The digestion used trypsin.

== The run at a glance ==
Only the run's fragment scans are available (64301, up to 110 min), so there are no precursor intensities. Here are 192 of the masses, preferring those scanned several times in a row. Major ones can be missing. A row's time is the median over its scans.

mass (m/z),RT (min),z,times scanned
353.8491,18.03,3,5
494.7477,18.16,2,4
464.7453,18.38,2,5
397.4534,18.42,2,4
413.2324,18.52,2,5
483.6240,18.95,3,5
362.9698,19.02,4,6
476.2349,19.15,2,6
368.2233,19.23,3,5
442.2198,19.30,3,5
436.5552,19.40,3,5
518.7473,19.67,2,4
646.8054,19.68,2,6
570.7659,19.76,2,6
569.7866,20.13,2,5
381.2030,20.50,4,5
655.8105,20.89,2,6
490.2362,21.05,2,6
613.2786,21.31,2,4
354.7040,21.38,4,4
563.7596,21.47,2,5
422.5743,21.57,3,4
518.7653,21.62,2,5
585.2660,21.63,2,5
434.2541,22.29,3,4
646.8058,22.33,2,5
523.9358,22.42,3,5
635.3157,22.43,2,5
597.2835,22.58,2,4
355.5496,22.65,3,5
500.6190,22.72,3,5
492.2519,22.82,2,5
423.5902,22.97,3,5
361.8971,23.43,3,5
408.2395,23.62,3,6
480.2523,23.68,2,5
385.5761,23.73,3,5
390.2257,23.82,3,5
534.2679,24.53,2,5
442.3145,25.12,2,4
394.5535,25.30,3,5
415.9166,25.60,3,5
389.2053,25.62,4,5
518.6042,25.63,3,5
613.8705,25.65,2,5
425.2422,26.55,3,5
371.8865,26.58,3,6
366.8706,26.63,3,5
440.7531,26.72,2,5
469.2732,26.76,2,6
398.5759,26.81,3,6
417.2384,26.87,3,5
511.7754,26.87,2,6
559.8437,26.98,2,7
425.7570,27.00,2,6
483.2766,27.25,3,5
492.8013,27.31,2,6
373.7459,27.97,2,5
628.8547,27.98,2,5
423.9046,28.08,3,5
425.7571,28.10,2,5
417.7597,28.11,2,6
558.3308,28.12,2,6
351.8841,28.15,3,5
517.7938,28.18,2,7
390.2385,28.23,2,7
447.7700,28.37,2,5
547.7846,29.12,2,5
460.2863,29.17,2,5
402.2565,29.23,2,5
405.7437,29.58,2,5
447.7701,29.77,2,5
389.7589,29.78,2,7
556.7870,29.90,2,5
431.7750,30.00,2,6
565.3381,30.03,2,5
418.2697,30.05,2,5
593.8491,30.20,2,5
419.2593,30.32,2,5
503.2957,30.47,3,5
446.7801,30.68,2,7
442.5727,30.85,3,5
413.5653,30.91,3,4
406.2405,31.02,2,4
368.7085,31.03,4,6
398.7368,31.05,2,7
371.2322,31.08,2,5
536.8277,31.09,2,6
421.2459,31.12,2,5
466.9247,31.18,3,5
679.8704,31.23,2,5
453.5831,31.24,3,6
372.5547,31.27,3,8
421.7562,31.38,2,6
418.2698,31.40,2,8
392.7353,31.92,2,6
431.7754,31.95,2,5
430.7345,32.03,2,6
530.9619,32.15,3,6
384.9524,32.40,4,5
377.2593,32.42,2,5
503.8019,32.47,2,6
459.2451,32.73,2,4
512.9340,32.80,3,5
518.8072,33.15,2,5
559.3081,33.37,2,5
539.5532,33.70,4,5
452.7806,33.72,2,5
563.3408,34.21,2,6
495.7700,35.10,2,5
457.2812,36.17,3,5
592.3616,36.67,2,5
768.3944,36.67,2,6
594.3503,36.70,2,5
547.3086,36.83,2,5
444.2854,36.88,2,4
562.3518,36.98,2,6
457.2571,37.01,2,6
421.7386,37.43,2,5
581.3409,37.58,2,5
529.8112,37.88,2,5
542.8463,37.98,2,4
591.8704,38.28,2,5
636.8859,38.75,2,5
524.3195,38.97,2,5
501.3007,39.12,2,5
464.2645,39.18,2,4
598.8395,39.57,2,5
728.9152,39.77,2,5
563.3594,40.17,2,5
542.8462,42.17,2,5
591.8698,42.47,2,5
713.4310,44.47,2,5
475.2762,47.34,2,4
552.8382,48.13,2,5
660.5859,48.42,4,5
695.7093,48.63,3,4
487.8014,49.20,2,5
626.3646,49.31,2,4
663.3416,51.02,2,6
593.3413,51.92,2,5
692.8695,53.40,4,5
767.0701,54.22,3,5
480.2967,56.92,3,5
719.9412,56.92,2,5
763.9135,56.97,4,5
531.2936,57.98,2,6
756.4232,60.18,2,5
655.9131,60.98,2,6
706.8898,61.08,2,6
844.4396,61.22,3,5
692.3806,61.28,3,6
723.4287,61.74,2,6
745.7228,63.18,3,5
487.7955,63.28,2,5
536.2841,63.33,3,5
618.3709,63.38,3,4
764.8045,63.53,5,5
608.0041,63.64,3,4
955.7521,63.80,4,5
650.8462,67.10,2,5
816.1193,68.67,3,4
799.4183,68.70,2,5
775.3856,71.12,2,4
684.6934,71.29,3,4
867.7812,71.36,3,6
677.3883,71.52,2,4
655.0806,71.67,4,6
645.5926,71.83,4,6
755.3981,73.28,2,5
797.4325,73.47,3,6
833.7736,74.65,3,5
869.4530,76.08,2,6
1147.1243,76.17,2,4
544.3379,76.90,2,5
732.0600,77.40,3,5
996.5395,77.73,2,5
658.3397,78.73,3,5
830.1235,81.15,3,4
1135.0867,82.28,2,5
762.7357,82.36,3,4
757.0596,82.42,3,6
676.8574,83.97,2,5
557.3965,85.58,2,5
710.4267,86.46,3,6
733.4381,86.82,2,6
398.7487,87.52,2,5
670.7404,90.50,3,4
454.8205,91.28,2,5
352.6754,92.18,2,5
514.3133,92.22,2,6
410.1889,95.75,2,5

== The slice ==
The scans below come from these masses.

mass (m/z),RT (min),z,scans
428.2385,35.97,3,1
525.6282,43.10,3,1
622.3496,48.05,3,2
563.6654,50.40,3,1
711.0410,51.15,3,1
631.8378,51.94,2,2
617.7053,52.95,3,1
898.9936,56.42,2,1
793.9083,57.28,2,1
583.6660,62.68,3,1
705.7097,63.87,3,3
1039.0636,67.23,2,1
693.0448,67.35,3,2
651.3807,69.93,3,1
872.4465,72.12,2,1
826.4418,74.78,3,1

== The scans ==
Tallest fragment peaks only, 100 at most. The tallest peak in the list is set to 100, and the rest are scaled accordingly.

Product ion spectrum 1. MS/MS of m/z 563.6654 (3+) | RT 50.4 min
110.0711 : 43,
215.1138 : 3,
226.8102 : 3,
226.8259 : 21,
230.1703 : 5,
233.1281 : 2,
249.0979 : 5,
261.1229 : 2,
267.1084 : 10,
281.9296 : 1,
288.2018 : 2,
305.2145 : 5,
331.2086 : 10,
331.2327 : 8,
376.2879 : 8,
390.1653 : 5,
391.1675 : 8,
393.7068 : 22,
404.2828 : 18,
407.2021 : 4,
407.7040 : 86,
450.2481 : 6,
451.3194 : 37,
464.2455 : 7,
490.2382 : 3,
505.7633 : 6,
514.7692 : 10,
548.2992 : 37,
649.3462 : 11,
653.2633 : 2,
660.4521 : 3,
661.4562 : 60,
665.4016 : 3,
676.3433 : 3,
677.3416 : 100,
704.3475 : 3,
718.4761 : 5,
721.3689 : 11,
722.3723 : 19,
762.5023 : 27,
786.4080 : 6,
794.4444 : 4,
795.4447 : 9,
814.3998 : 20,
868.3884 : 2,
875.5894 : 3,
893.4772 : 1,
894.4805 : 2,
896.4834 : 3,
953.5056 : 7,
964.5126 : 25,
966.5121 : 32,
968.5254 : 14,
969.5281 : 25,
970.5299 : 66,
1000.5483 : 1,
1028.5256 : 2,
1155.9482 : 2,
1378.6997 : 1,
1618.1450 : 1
Fragment matches: 451.3194 y1 | 661.4562 y3 | 331.2327 y3++ | 762.5023 y4 | 875.5894 y5 | 548.2992 b3 | 677.3416 b4 | 814.3998 b5 | 407.7040 b5++ | 464.2455 b6++ | 1028.5256 b7 | 514.7692 b7++ | 505.7633 b7-H2O++ | 649.3462 a4 | 786.4080 a5 | 249.0979 EH-H2O internal | 267.1084 EH internal | 110.0711 Imm-H | 305.2145 cleaved tag
Leading candidate: [+304.2071]-AGDEHITPIK[+304.2071], 99%

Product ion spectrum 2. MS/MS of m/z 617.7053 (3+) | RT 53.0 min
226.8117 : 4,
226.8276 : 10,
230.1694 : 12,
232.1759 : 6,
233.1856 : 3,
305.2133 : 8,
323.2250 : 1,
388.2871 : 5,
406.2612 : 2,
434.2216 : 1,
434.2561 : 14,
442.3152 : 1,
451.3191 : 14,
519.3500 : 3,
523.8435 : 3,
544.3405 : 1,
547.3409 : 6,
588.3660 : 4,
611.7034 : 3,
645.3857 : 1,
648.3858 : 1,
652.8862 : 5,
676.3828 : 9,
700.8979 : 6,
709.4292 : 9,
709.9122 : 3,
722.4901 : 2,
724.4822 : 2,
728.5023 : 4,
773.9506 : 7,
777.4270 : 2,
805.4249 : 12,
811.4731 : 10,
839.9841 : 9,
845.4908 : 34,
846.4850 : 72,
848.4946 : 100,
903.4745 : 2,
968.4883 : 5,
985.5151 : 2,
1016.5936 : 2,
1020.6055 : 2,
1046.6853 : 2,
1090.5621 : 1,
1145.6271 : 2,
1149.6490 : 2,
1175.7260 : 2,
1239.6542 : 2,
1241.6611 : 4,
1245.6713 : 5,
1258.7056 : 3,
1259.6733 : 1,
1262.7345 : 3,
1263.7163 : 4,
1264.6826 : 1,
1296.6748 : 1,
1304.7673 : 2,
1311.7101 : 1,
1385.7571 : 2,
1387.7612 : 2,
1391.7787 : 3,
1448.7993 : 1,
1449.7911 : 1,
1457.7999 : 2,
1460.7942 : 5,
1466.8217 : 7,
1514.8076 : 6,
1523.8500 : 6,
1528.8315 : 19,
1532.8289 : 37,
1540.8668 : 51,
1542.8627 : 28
Fragment matches: 451.3191 y1 | 442.3152 y2++ | 1046.6853 y3 | 523.8435 y3++ | 1175.7260 y4 | 588.3660 y4++ | 1304.7673 y5 | 652.8862 y5++ | 709.4292 y6++ | 434.2561 b1 | 547.3409 b2 | 676.3828 b3 | 805.4249 b4 | 968.4883 b5 | 700.8979 b6++ | 406.2612 a1 | 519.3500 a2 | 648.3858 a3 | 777.4270 a4 | 611.7034 precursor-H2O+++ | 305.2133 cleaved tag
Leading candidate: [+304.2071]-ELEEYK[+304.2071]K[+304.2071], 99%

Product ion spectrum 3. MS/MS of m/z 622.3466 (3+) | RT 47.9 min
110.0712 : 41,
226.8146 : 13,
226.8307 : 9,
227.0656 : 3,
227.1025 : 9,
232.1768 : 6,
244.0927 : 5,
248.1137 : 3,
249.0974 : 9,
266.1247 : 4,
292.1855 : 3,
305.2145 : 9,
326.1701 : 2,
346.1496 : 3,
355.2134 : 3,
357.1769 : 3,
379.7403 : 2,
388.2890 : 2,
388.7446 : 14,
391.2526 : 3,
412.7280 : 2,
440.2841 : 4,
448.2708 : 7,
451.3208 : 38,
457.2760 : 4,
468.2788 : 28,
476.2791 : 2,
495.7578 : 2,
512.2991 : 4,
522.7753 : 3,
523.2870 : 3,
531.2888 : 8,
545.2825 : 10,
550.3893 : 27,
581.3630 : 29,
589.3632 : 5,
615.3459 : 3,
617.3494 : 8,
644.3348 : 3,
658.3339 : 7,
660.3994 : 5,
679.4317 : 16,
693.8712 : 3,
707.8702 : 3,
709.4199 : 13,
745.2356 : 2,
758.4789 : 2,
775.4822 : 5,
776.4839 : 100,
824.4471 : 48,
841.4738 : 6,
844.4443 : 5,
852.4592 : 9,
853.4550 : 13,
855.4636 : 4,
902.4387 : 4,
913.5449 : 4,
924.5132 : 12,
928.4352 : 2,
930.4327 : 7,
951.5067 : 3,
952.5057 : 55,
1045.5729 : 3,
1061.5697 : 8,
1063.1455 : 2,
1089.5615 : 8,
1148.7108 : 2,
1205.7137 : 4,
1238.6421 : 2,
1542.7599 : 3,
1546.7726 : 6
Fragment matches: 451.3208 y1 | 550.3893 y2 | 679.4317 y3 | 776.4839 y4 | 388.7446 y4++ | 913.5449 y5 | 457.2760 y5++ | 468.2788 b1 | 581.3630 b2 | 709.4199 b3 | 824.4471 b4 | 952.5057 b5 | 1089.5615 b6 | 545.2825 b6++ | 658.3339 b8++ | 707.8702 b9++ | 758.4789 y4-H2O | 379.7403 y4-H2O++ | 448.2708 y5-H2O++ | 512.2991 y6-H2O++ | 440.2841 a1 | 924.5132 a5 | 1061.5697 a6 | 227.1025 PE internal | 244.0927 QD internal | 266.1247 QH internal | 326.1701 PEV internal | 357.1769 IQD internal | 110.0712 Imm-H | 305.2145 cleaved tag
Leading candidate: [+304.2071]-YIQDQHPEVK[+304.2071], 90%

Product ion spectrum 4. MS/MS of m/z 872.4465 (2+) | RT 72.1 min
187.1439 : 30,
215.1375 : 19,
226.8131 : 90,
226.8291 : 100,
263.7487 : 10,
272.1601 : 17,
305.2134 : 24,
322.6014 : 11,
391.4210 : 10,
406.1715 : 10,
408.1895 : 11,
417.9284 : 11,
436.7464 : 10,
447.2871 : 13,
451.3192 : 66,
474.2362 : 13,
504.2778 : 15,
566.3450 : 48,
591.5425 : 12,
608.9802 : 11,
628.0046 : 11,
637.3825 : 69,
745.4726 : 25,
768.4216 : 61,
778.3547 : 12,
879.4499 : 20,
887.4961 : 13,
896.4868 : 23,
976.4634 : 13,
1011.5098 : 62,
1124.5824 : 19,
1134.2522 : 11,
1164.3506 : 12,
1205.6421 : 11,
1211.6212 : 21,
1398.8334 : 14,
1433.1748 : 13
Fragment matches: 451.3192 y1 | 566.3450 y2 | 637.3825 y3 | 768.4216 y4 | 896.4868 y5 | 1011.5098 y6 | 1124.5824 y7 | 1211.6212 y8 | 215.1375 b2 | 272.1601 b3 | 976.4634 b9 | 879.4499 y5-NH3 | 187.1439 a2 | 406.1715 GFNS internal | 305.2134 cleaved tag
Leading candidate: TLGFNSLDQMADK[+304.2071], 99%

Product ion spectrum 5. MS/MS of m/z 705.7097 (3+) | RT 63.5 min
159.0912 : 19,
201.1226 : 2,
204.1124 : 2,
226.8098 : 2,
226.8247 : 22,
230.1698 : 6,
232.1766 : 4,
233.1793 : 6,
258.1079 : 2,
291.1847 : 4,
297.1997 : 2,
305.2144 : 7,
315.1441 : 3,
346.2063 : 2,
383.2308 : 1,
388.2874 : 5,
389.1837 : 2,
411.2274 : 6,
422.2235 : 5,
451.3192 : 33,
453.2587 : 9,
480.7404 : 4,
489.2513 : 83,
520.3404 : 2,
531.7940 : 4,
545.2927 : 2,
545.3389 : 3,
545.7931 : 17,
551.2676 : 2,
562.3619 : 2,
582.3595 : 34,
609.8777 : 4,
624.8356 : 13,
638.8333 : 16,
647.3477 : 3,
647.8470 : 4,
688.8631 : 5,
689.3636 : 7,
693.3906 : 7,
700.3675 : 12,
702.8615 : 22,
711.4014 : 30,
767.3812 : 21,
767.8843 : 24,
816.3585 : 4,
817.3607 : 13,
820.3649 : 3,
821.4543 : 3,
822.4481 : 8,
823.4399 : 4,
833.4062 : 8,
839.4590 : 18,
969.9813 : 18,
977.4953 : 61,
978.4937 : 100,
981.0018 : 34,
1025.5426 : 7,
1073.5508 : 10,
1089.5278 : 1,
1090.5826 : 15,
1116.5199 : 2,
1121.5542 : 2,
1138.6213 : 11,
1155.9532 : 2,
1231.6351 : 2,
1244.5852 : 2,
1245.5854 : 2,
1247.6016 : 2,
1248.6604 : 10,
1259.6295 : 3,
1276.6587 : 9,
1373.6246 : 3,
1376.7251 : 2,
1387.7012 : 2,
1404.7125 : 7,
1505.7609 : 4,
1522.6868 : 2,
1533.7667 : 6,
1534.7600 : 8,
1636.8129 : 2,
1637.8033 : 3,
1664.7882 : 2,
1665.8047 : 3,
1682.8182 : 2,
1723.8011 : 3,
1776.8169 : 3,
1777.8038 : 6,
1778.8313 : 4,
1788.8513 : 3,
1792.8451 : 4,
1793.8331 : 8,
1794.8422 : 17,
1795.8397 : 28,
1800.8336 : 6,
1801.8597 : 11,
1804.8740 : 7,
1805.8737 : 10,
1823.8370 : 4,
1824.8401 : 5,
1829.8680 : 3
Fragment matches: 451.3192 y1 | 582.3595 y2 | 711.4014 y3 | 839.4590 y4 | 1025.5426 y5 | 1138.6213 y6 | 562.3619 b2 | 346.2063 b3++ | 977.4953 b6 | 489.2513 b6++ | 1090.5826 b7 | 545.7931 b7++ | 1276.6587 b8 | 638.8333 b8++ | 1404.7125 b9 | 702.8615 b9++ | 1533.7667 b10 | 767.3812 b10++ | 1664.7882 b11 | 693.3906 y3-H2O | 821.4543 y4-H2O | 411.2274 y4-H2O++ | 545.3389 b2-NH3 | 480.7404 b6-NH3++ | 1073.5508 b7-NH3 | 1259.6295 b8-NH3 | 1387.7012 b9-NH3 | 1248.6604 a8 | 1376.7251 a9 | 1505.7609 a10 | 1636.8129 a11 | 258.1079 QE internal | 315.1441 WQ internal | 159.0912 Imm-W | 305.2144 cleaved tag | 767.8843 b10++ isotope | 1534.7600 b10 isotope | 1637.8033 a11 isotope | 1665.8047 b11 isotope
Leading candidate: [+304.2071]-TREGNDLWQEMK[+304.2071], 99%

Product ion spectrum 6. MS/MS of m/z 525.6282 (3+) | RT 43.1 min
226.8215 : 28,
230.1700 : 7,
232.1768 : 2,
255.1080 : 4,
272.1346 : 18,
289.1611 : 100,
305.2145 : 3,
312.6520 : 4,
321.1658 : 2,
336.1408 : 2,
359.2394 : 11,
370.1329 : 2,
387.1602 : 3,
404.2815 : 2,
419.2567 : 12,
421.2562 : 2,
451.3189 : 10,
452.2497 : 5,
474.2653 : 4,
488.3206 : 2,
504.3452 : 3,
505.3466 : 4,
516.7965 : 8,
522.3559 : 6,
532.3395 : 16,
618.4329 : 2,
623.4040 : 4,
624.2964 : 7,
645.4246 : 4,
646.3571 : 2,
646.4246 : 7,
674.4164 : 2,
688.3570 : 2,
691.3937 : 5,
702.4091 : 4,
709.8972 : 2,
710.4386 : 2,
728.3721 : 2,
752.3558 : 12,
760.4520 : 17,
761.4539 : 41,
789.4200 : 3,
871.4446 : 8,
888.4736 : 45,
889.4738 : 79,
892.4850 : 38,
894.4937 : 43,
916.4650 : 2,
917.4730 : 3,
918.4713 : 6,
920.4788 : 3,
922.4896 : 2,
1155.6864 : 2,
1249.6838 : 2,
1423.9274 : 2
Fragment matches: 451.3189 y1 | 522.3559 y2 | 623.4040 y3 | 710.4386 y4 | 452.2497 b1 | 624.2964 b3 | 752.3558 b4 | 504.3452 y2-H2O | 688.3570 b4-CH4SO | 888.4736 b6-CH4SO | 305.2145 cleaved tag
Leading candidate: [+304.2071]-M[+15.9949]GDQLSTAK[+304.2071], 90%

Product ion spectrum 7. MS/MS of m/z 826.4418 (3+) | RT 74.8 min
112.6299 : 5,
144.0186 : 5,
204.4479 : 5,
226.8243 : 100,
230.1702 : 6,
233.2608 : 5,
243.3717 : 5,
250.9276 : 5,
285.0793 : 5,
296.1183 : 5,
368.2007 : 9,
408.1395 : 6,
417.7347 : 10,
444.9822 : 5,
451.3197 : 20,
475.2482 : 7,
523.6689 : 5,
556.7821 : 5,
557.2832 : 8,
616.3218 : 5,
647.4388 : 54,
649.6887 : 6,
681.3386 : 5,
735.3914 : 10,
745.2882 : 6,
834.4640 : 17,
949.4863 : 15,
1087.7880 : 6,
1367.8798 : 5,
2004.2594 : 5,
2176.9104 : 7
Fragment matches: 451.3197 y1 | 647.4388 y3 | 735.3914 b5 | 834.4640 b6 | 949.4863 b7 | 408.1395 DYE internal
Leading candidate: [+304.2071]-SGTNAVDYEELM[+15.9949]SLPVK[+304.2071], 90%

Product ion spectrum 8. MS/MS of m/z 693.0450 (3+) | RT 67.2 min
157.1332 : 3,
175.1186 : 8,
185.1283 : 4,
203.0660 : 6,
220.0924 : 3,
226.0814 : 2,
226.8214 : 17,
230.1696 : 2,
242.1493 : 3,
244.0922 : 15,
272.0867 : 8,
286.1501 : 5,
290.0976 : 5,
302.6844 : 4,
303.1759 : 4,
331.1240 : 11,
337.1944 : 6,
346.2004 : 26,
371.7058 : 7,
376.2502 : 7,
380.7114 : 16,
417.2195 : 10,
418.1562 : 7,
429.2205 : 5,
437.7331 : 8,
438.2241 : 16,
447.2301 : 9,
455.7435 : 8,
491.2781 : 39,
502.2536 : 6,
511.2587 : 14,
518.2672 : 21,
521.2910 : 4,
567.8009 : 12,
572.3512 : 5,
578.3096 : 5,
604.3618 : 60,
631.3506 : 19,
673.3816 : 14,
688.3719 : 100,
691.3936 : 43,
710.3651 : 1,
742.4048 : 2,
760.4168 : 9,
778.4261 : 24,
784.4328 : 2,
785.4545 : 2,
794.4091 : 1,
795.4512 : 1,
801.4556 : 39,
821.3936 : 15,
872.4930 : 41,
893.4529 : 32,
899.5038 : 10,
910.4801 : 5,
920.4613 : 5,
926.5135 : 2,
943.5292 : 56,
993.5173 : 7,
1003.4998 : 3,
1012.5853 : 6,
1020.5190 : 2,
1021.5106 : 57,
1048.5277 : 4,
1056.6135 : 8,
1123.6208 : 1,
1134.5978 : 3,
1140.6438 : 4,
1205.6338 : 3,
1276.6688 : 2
Fragment matches: 175.1186 y1 | 303.1759 y2 | 417.2195 y3 | 518.2672 y4 | 631.3506 y5 | 688.3719 y6 | 801.4556 y7 | 872.4930 y8 | 943.5292 y9 | 1056.6135 y10 | 376.2502 b1 | 491.2781 b2 | 604.3618 b3 | 691.3936 b4 | 778.4261 b5 | 893.4529 b6 | 1021.5106 b7 | 1134.5978 b8 | 1205.6338 b9 | 1276.6688 b10 | 286.1501 y2-NH3 | 784.4328 y7-NH3 | 673.3816 b4-H2O | 760.4168 b5-H2O | 1003.4998 b7-H2O | 993.5173 a7 | 157.1332 IA-CO internal | 185.1283 IA internal | 203.0660 SD internal | 242.1493 QI internal | 244.0922 DQ internal | 272.0867 SSD-H2O internal | 290.0976 SSD internal | 331.1240 SDQ internal | 418.1562 SSDQ internal
Leading candidate: [+304.2071]-ADISSDQIAAIGITNQR, 99%

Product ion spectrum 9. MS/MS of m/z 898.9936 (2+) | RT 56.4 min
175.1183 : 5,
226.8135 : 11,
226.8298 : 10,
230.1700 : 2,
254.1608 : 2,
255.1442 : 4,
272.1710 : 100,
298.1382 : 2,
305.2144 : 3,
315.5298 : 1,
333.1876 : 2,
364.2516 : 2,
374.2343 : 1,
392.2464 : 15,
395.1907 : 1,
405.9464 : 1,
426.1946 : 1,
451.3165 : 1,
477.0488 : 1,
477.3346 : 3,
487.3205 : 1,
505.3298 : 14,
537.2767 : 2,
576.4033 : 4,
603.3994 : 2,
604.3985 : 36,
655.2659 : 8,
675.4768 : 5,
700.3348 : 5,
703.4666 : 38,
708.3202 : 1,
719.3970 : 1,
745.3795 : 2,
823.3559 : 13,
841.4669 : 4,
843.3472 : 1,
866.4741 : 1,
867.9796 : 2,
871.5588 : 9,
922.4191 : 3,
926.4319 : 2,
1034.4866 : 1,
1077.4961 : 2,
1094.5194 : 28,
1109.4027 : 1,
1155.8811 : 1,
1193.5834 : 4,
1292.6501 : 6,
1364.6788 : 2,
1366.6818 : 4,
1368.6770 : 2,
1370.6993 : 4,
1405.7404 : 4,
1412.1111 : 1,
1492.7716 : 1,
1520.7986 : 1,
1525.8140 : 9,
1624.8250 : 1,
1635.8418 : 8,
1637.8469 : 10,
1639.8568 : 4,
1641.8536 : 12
Fragment matches: 175.1183 y1 | 272.1710 y2 | 700.3348 y6 | 926.4319 y8 | 1094.5194 y10 | 1193.5834 y11 | 1292.6501 y12 | 1405.7404 y13 | 392.2464 b1 | 505.3298 b2 | 604.3985 b3 | 703.4666 b4 | 871.5588 b6 | 1525.8140 b12 | 254.1608 y2-H2O | 255.1442 y2-NH3 | 1077.4961 y10-NH3 | 487.3205 b2-H2O | 364.2516 a1 | 477.3346 a2 | 576.4033 a3 | 298.1382 APE internal | 395.1907 PAPE internal | 426.1946 PEAQ internal | 655.2659 PEAQND internal | 305.2144 cleaved tag
Leading candidate: [+304.2071]-SIVVPAPEAQNDPR, 99%

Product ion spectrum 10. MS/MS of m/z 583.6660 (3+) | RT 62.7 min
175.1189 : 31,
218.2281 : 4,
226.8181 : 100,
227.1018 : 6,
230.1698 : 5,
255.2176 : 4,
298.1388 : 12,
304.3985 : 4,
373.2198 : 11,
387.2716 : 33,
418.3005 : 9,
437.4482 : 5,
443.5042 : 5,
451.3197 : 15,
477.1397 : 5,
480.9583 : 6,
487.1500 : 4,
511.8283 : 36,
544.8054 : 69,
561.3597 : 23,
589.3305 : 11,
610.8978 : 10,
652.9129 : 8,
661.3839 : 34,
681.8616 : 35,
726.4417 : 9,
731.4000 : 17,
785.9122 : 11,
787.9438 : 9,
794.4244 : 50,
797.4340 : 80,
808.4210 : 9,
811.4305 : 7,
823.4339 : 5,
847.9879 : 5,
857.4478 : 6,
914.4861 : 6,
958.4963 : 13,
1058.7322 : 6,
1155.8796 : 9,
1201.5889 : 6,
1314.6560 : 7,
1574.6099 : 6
Fragment matches: 175.1189 y1 | 387.2716 y3 | 589.3305 y5 | 373.2198 y6++ | 544.8054 y9++ | 418.3005 b1 | 661.3839 b3 | 681.8616 b9++ | 731.4000 b10++ | 787.9438 b11++ | 857.4478 y7-NH3 | 958.4963 y8-NH3 | 1314.6560 y11-NH3
Leading candidate: [+304.2071]-IQDLTERSDVLR, 99%

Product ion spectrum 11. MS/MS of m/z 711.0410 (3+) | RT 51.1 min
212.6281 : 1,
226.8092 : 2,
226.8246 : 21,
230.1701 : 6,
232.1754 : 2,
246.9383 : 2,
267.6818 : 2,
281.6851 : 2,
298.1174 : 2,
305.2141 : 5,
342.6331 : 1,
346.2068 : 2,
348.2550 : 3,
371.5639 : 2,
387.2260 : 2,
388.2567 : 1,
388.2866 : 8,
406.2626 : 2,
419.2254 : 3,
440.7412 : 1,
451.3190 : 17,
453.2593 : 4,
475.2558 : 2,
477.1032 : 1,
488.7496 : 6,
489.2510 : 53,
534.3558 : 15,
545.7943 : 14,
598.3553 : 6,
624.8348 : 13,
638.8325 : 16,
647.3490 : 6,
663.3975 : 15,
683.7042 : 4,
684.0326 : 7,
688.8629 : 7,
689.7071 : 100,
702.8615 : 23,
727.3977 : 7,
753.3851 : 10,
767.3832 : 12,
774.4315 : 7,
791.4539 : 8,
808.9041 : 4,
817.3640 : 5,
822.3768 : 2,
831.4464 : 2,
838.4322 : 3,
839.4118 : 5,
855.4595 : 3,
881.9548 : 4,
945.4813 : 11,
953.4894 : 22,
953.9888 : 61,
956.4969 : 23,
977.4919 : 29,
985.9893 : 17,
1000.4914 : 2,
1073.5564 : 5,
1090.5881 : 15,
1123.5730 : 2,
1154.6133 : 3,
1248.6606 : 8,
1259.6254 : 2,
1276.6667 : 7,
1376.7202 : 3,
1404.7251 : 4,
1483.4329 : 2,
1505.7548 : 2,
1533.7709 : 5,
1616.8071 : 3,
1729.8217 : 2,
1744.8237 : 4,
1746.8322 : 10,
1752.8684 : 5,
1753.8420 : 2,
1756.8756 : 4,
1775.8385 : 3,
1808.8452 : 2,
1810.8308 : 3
Compared with scan 5, this peptide measures about 15.99 Da heavier. Recurring here: scan 5's b7++, b8, b8++, b9, b9++, b10, b10++ and y1. Shifted by that mass: that scan's y2 to 598.3553, y3 to 727.3977, y4 to 855.4595, y6 to 1154.6133.
Fragment matches: 451.3190 y1 | 598.3553 y2 | 727.3977 y3 | 855.4595 y4 | 1154.6133 y6 | 406.2626 b1 | 281.6851 b2++ | 346.2068 b3++ | 977.4919 b6 | 489.2510 b6++ | 1090.5881 b7 | 545.7943 b7++ | 1276.6667 b8 | 638.8325 b8++ | 1404.7251 b9 | 702.8615 b9++ | 1533.7709 b10 | 767.3832 b10++ | 534.3558 y2-CH4SO | 663.3975 y3-CH4SO | 791.4539 y4-CH4SO | 838.4322 y4-NH3 | 419.2254 y4-H2O++ | 1505.7548 y10-CH4SO | 1073.5564 b7-NH3 | 1259.6254 b8-NH3 | 1616.8071 b11-CH4SO | 1248.6606 a8 | 1376.7202 a9 | 689.7071 precursor-CH4SO+++ | 305.2141 cleaved tag
Leading candidate: [+304.2071]-TREGNDLWQEM[+15.9949]K[+304.2071], 99%

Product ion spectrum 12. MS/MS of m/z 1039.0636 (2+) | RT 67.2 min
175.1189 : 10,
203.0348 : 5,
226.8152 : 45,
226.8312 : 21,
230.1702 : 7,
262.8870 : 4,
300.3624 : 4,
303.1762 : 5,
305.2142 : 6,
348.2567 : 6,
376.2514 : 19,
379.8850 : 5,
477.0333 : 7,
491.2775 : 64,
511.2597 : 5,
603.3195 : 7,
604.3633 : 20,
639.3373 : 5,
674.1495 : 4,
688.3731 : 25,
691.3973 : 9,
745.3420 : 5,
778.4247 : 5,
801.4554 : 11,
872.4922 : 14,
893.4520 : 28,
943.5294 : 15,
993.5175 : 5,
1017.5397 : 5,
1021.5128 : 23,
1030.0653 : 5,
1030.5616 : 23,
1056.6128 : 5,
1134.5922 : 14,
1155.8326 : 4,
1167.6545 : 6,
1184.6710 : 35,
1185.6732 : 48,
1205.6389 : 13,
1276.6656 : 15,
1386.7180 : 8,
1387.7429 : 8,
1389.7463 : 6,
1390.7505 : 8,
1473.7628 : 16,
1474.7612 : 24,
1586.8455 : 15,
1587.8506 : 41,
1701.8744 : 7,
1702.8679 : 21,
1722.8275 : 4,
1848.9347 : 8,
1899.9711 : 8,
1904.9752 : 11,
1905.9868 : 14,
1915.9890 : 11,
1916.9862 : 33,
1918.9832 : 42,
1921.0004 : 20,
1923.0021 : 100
The same neutral mass as scan 8, at another charge and at about the same time. Shared peaks include that scan's b10, y1, y2, y6, y7, y8, y9 and y10.
Fragment matches: 175.1189 y1 | 303.1762 y2 | 688.3731 y6 | 801.4554 y7 | 872.4922 y8 | 943.5294 y9 | 1056.6128 y10 | 1184.6710 y11 | 1386.7180 y13 | 1473.7628 y14 | 1586.8455 y15 | 1701.8744 y16 | 376.2514 b1 | 491.2775 b2 | 604.3633 b3 | 691.3973 b4 | 778.4247 b5 | 893.4520 b6 | 1021.5128 b7 | 1134.5922 b8 | 1205.6389 b9 | 1276.6656 b10 | 1389.7463 b11 | 1167.6545 y11-NH3 | 348.2567 a1 | 993.5175 a7 | 1030.0653 precursor-H2O++ | 305.2142 cleaved tag | 1185.6732 y11 isotope | 1390.7505 b11 isotope | 1474.7612 y14 isotope
Leading candidate: [+304.2071]-ADISSDQIAAIGITNQR, 99%

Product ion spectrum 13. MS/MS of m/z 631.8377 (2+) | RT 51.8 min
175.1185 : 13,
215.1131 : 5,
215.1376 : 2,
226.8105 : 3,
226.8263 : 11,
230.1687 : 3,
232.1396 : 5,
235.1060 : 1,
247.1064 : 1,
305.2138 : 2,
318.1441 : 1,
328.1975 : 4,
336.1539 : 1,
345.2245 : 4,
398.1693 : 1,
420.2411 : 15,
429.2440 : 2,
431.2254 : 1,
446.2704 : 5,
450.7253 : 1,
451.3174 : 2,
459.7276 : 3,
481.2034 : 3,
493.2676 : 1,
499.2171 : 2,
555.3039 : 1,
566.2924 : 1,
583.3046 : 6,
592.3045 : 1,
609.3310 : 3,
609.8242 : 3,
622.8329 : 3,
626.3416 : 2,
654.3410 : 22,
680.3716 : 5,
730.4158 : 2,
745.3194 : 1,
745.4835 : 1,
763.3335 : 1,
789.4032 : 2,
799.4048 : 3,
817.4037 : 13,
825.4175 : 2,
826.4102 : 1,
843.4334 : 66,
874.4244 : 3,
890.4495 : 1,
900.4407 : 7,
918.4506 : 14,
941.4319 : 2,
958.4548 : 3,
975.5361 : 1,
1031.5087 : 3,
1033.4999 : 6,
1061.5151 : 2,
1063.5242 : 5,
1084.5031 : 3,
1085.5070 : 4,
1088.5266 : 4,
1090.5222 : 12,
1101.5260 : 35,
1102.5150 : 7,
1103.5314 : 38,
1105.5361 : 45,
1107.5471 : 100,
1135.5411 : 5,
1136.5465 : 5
Fragment matches: 175.1185 y1 | 232.1396 y2 | 345.2245 y3 | 446.2704 y4 | 609.3310 y5 | 680.3716 y6 | 843.4334 y7 | 420.2411 b1 | 583.3046 b2 | 654.3410 b3 | 817.4037 b4 | 918.4506 b5 | 215.1131 y2-NH3 | 328.1975 y3-NH3 | 429.2440 y4-NH3 | 592.3045 y5-NH3 | 825.4175 y7-H2O | 826.4102 y7-NH3 | 900.4407 b5-H2O | 555.3039 a2 | 626.3416 a3 | 789.4032 a4 | 622.8329 precursor-H2O++ | 318.1441 AYT-H2O internal | 336.1539 AYT internal | 398.1693 YAY internal | 499.2171 YAYT internal | 305.2138 cleaved tag
Leading candidate: [+304.2071]-DYAYTIGR, 99%

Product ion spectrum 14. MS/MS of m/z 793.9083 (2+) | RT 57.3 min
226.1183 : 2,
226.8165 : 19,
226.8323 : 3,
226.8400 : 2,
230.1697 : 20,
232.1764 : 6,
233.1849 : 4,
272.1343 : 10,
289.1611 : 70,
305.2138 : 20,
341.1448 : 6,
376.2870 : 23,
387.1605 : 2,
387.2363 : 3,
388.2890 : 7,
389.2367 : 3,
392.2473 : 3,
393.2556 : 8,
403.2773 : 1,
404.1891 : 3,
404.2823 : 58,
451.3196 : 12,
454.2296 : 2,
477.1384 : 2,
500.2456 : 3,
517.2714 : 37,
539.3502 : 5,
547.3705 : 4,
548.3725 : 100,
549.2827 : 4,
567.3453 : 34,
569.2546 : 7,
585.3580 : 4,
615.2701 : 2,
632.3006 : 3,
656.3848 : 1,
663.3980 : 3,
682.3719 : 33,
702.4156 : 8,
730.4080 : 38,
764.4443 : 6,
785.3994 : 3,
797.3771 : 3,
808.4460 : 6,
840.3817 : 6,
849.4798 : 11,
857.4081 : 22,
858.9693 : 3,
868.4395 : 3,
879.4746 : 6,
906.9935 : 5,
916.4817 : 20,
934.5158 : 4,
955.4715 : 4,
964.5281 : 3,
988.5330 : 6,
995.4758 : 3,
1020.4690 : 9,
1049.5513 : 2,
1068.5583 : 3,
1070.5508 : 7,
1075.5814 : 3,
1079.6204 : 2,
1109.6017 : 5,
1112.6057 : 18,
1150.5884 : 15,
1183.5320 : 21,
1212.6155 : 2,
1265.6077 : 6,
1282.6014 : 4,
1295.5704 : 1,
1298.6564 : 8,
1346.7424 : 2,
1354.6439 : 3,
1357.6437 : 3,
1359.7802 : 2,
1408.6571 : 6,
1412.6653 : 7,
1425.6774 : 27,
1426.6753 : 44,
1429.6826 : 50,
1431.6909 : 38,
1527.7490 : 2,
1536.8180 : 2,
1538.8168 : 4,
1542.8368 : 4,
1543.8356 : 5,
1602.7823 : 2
Fragment matches: 289.1611 y2 | 404.1891 y3 | 517.2714 y4 | 632.3006 y5 | 857.4081 y7 | 1020.4690 y8 | 1183.5320 y9 | 404.2823 b1 | 567.3453 b2 | 730.4080 b3 | 1070.5508 b6 | 1298.6564 b8 | 272.1343 y2-NH3 | 387.1605 y3-NH3 | 500.2456 y4-NH3 | 615.2701 y5-NH3 | 840.3817 y7-NH3 | 376.2870 a1 | 539.3502 a2 | 702.4156 a3 | 785.3994 precursor-NH3++ | 341.1448 PQD internal | 454.2296 PQDL internal | 569.2546 PQDLD internal | 305.2138 cleaved tag
Leading candidate: [+304.2071]-VYYPQDLDNR, 99%

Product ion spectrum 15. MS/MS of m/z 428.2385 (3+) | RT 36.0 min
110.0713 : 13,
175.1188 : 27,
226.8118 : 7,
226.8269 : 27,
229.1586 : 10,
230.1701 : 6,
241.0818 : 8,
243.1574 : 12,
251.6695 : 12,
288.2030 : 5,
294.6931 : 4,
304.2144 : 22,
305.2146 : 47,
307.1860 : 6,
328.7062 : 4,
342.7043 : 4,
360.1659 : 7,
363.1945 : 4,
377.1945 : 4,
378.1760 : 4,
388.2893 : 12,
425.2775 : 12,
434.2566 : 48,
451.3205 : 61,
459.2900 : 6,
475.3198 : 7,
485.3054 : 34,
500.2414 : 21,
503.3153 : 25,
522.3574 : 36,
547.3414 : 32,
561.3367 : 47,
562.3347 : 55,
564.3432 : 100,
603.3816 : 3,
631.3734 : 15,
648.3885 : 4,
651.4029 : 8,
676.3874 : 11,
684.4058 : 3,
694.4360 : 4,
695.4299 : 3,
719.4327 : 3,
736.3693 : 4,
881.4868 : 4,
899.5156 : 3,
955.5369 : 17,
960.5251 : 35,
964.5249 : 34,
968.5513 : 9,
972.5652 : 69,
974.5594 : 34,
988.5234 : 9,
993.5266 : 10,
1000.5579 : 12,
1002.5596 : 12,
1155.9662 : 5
Fragment matches: 175.1188 y1 | 500.2414 y4 | 736.3693 y6 | 434.2566 b1 | 547.3414 b2 | 684.4058 b3 | 342.7043 b3++ | 110.0713 Imm-H | 305.2146 cleaved tag
Leading candidate: [+304.2071]-ELHVGHMR, 90%

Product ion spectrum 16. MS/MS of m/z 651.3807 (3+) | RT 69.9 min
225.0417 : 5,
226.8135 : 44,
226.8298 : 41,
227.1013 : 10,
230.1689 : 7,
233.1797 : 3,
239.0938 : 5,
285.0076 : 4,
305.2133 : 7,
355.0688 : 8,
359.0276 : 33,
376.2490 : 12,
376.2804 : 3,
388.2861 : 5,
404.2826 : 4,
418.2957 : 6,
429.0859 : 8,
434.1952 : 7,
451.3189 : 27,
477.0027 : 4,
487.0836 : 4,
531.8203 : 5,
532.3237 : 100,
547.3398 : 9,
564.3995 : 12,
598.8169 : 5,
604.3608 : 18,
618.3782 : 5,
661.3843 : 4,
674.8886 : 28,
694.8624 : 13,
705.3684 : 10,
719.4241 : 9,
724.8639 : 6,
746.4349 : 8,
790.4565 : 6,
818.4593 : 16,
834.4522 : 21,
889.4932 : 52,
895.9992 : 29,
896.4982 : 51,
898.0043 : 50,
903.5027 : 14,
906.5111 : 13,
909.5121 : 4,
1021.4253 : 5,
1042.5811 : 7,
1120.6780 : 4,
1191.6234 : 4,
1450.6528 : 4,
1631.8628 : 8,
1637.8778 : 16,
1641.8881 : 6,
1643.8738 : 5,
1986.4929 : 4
Fragment matches: 451.3189 y1 | 564.3995 y2 | 532.3237 y6++ | 674.8886 y9++ | 376.2490 b1 | 604.3608 b3 | 661.3843 b4 | 889.4932 b6 | 694.8624 b10++ | 790.4565 y4-H2O | 305.2133 cleaved tag
Leading candidate: [+304.2071]-ALDGLDVREDLK[+304.2071], 99%

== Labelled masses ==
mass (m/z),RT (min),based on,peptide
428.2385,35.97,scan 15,[+304.2071]-ELHVGHMR
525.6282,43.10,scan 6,[+304.2071]-M[+15.9949]GDQLSTAK[+304.2071]
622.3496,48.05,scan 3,[+304.2071]-YIQDQHPEVK[+304.2071]
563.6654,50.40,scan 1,[+304.2071]-AGDEHITPIK[+304.2071]
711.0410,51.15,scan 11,[+304.2071]-TREGNDLWQEM[+15.9949]K[+304.2071]
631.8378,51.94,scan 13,[+304.2071]-DYAYTIGR
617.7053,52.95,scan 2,[+304.2071]-ELEEYK[+304.2071]K[+304.2071]
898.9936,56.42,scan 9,[+304.2071]-SIVVPAPEAQNDPR
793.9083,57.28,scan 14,[+304.2071]-VYYPQDLDNR
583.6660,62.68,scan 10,[+304.2071]-IQDLTERSDVLR
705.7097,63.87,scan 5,[+304.2071]-TREGNDLWQEMK[+304.2071]
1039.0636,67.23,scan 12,[+304.2071]-ADISSDQIAAIGITNQR
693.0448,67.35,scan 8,[+304.2071]-ADISSDQIAAIGITNQR
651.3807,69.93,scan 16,[+304.2071]-ALDGLDVREDLK[+304.2071]
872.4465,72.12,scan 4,TLGFNSLDQMADK[+304.2071]
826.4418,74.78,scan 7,[+304.2071]-SGTNAVDYEELM[+15.9949]SLPVK[+304.2071]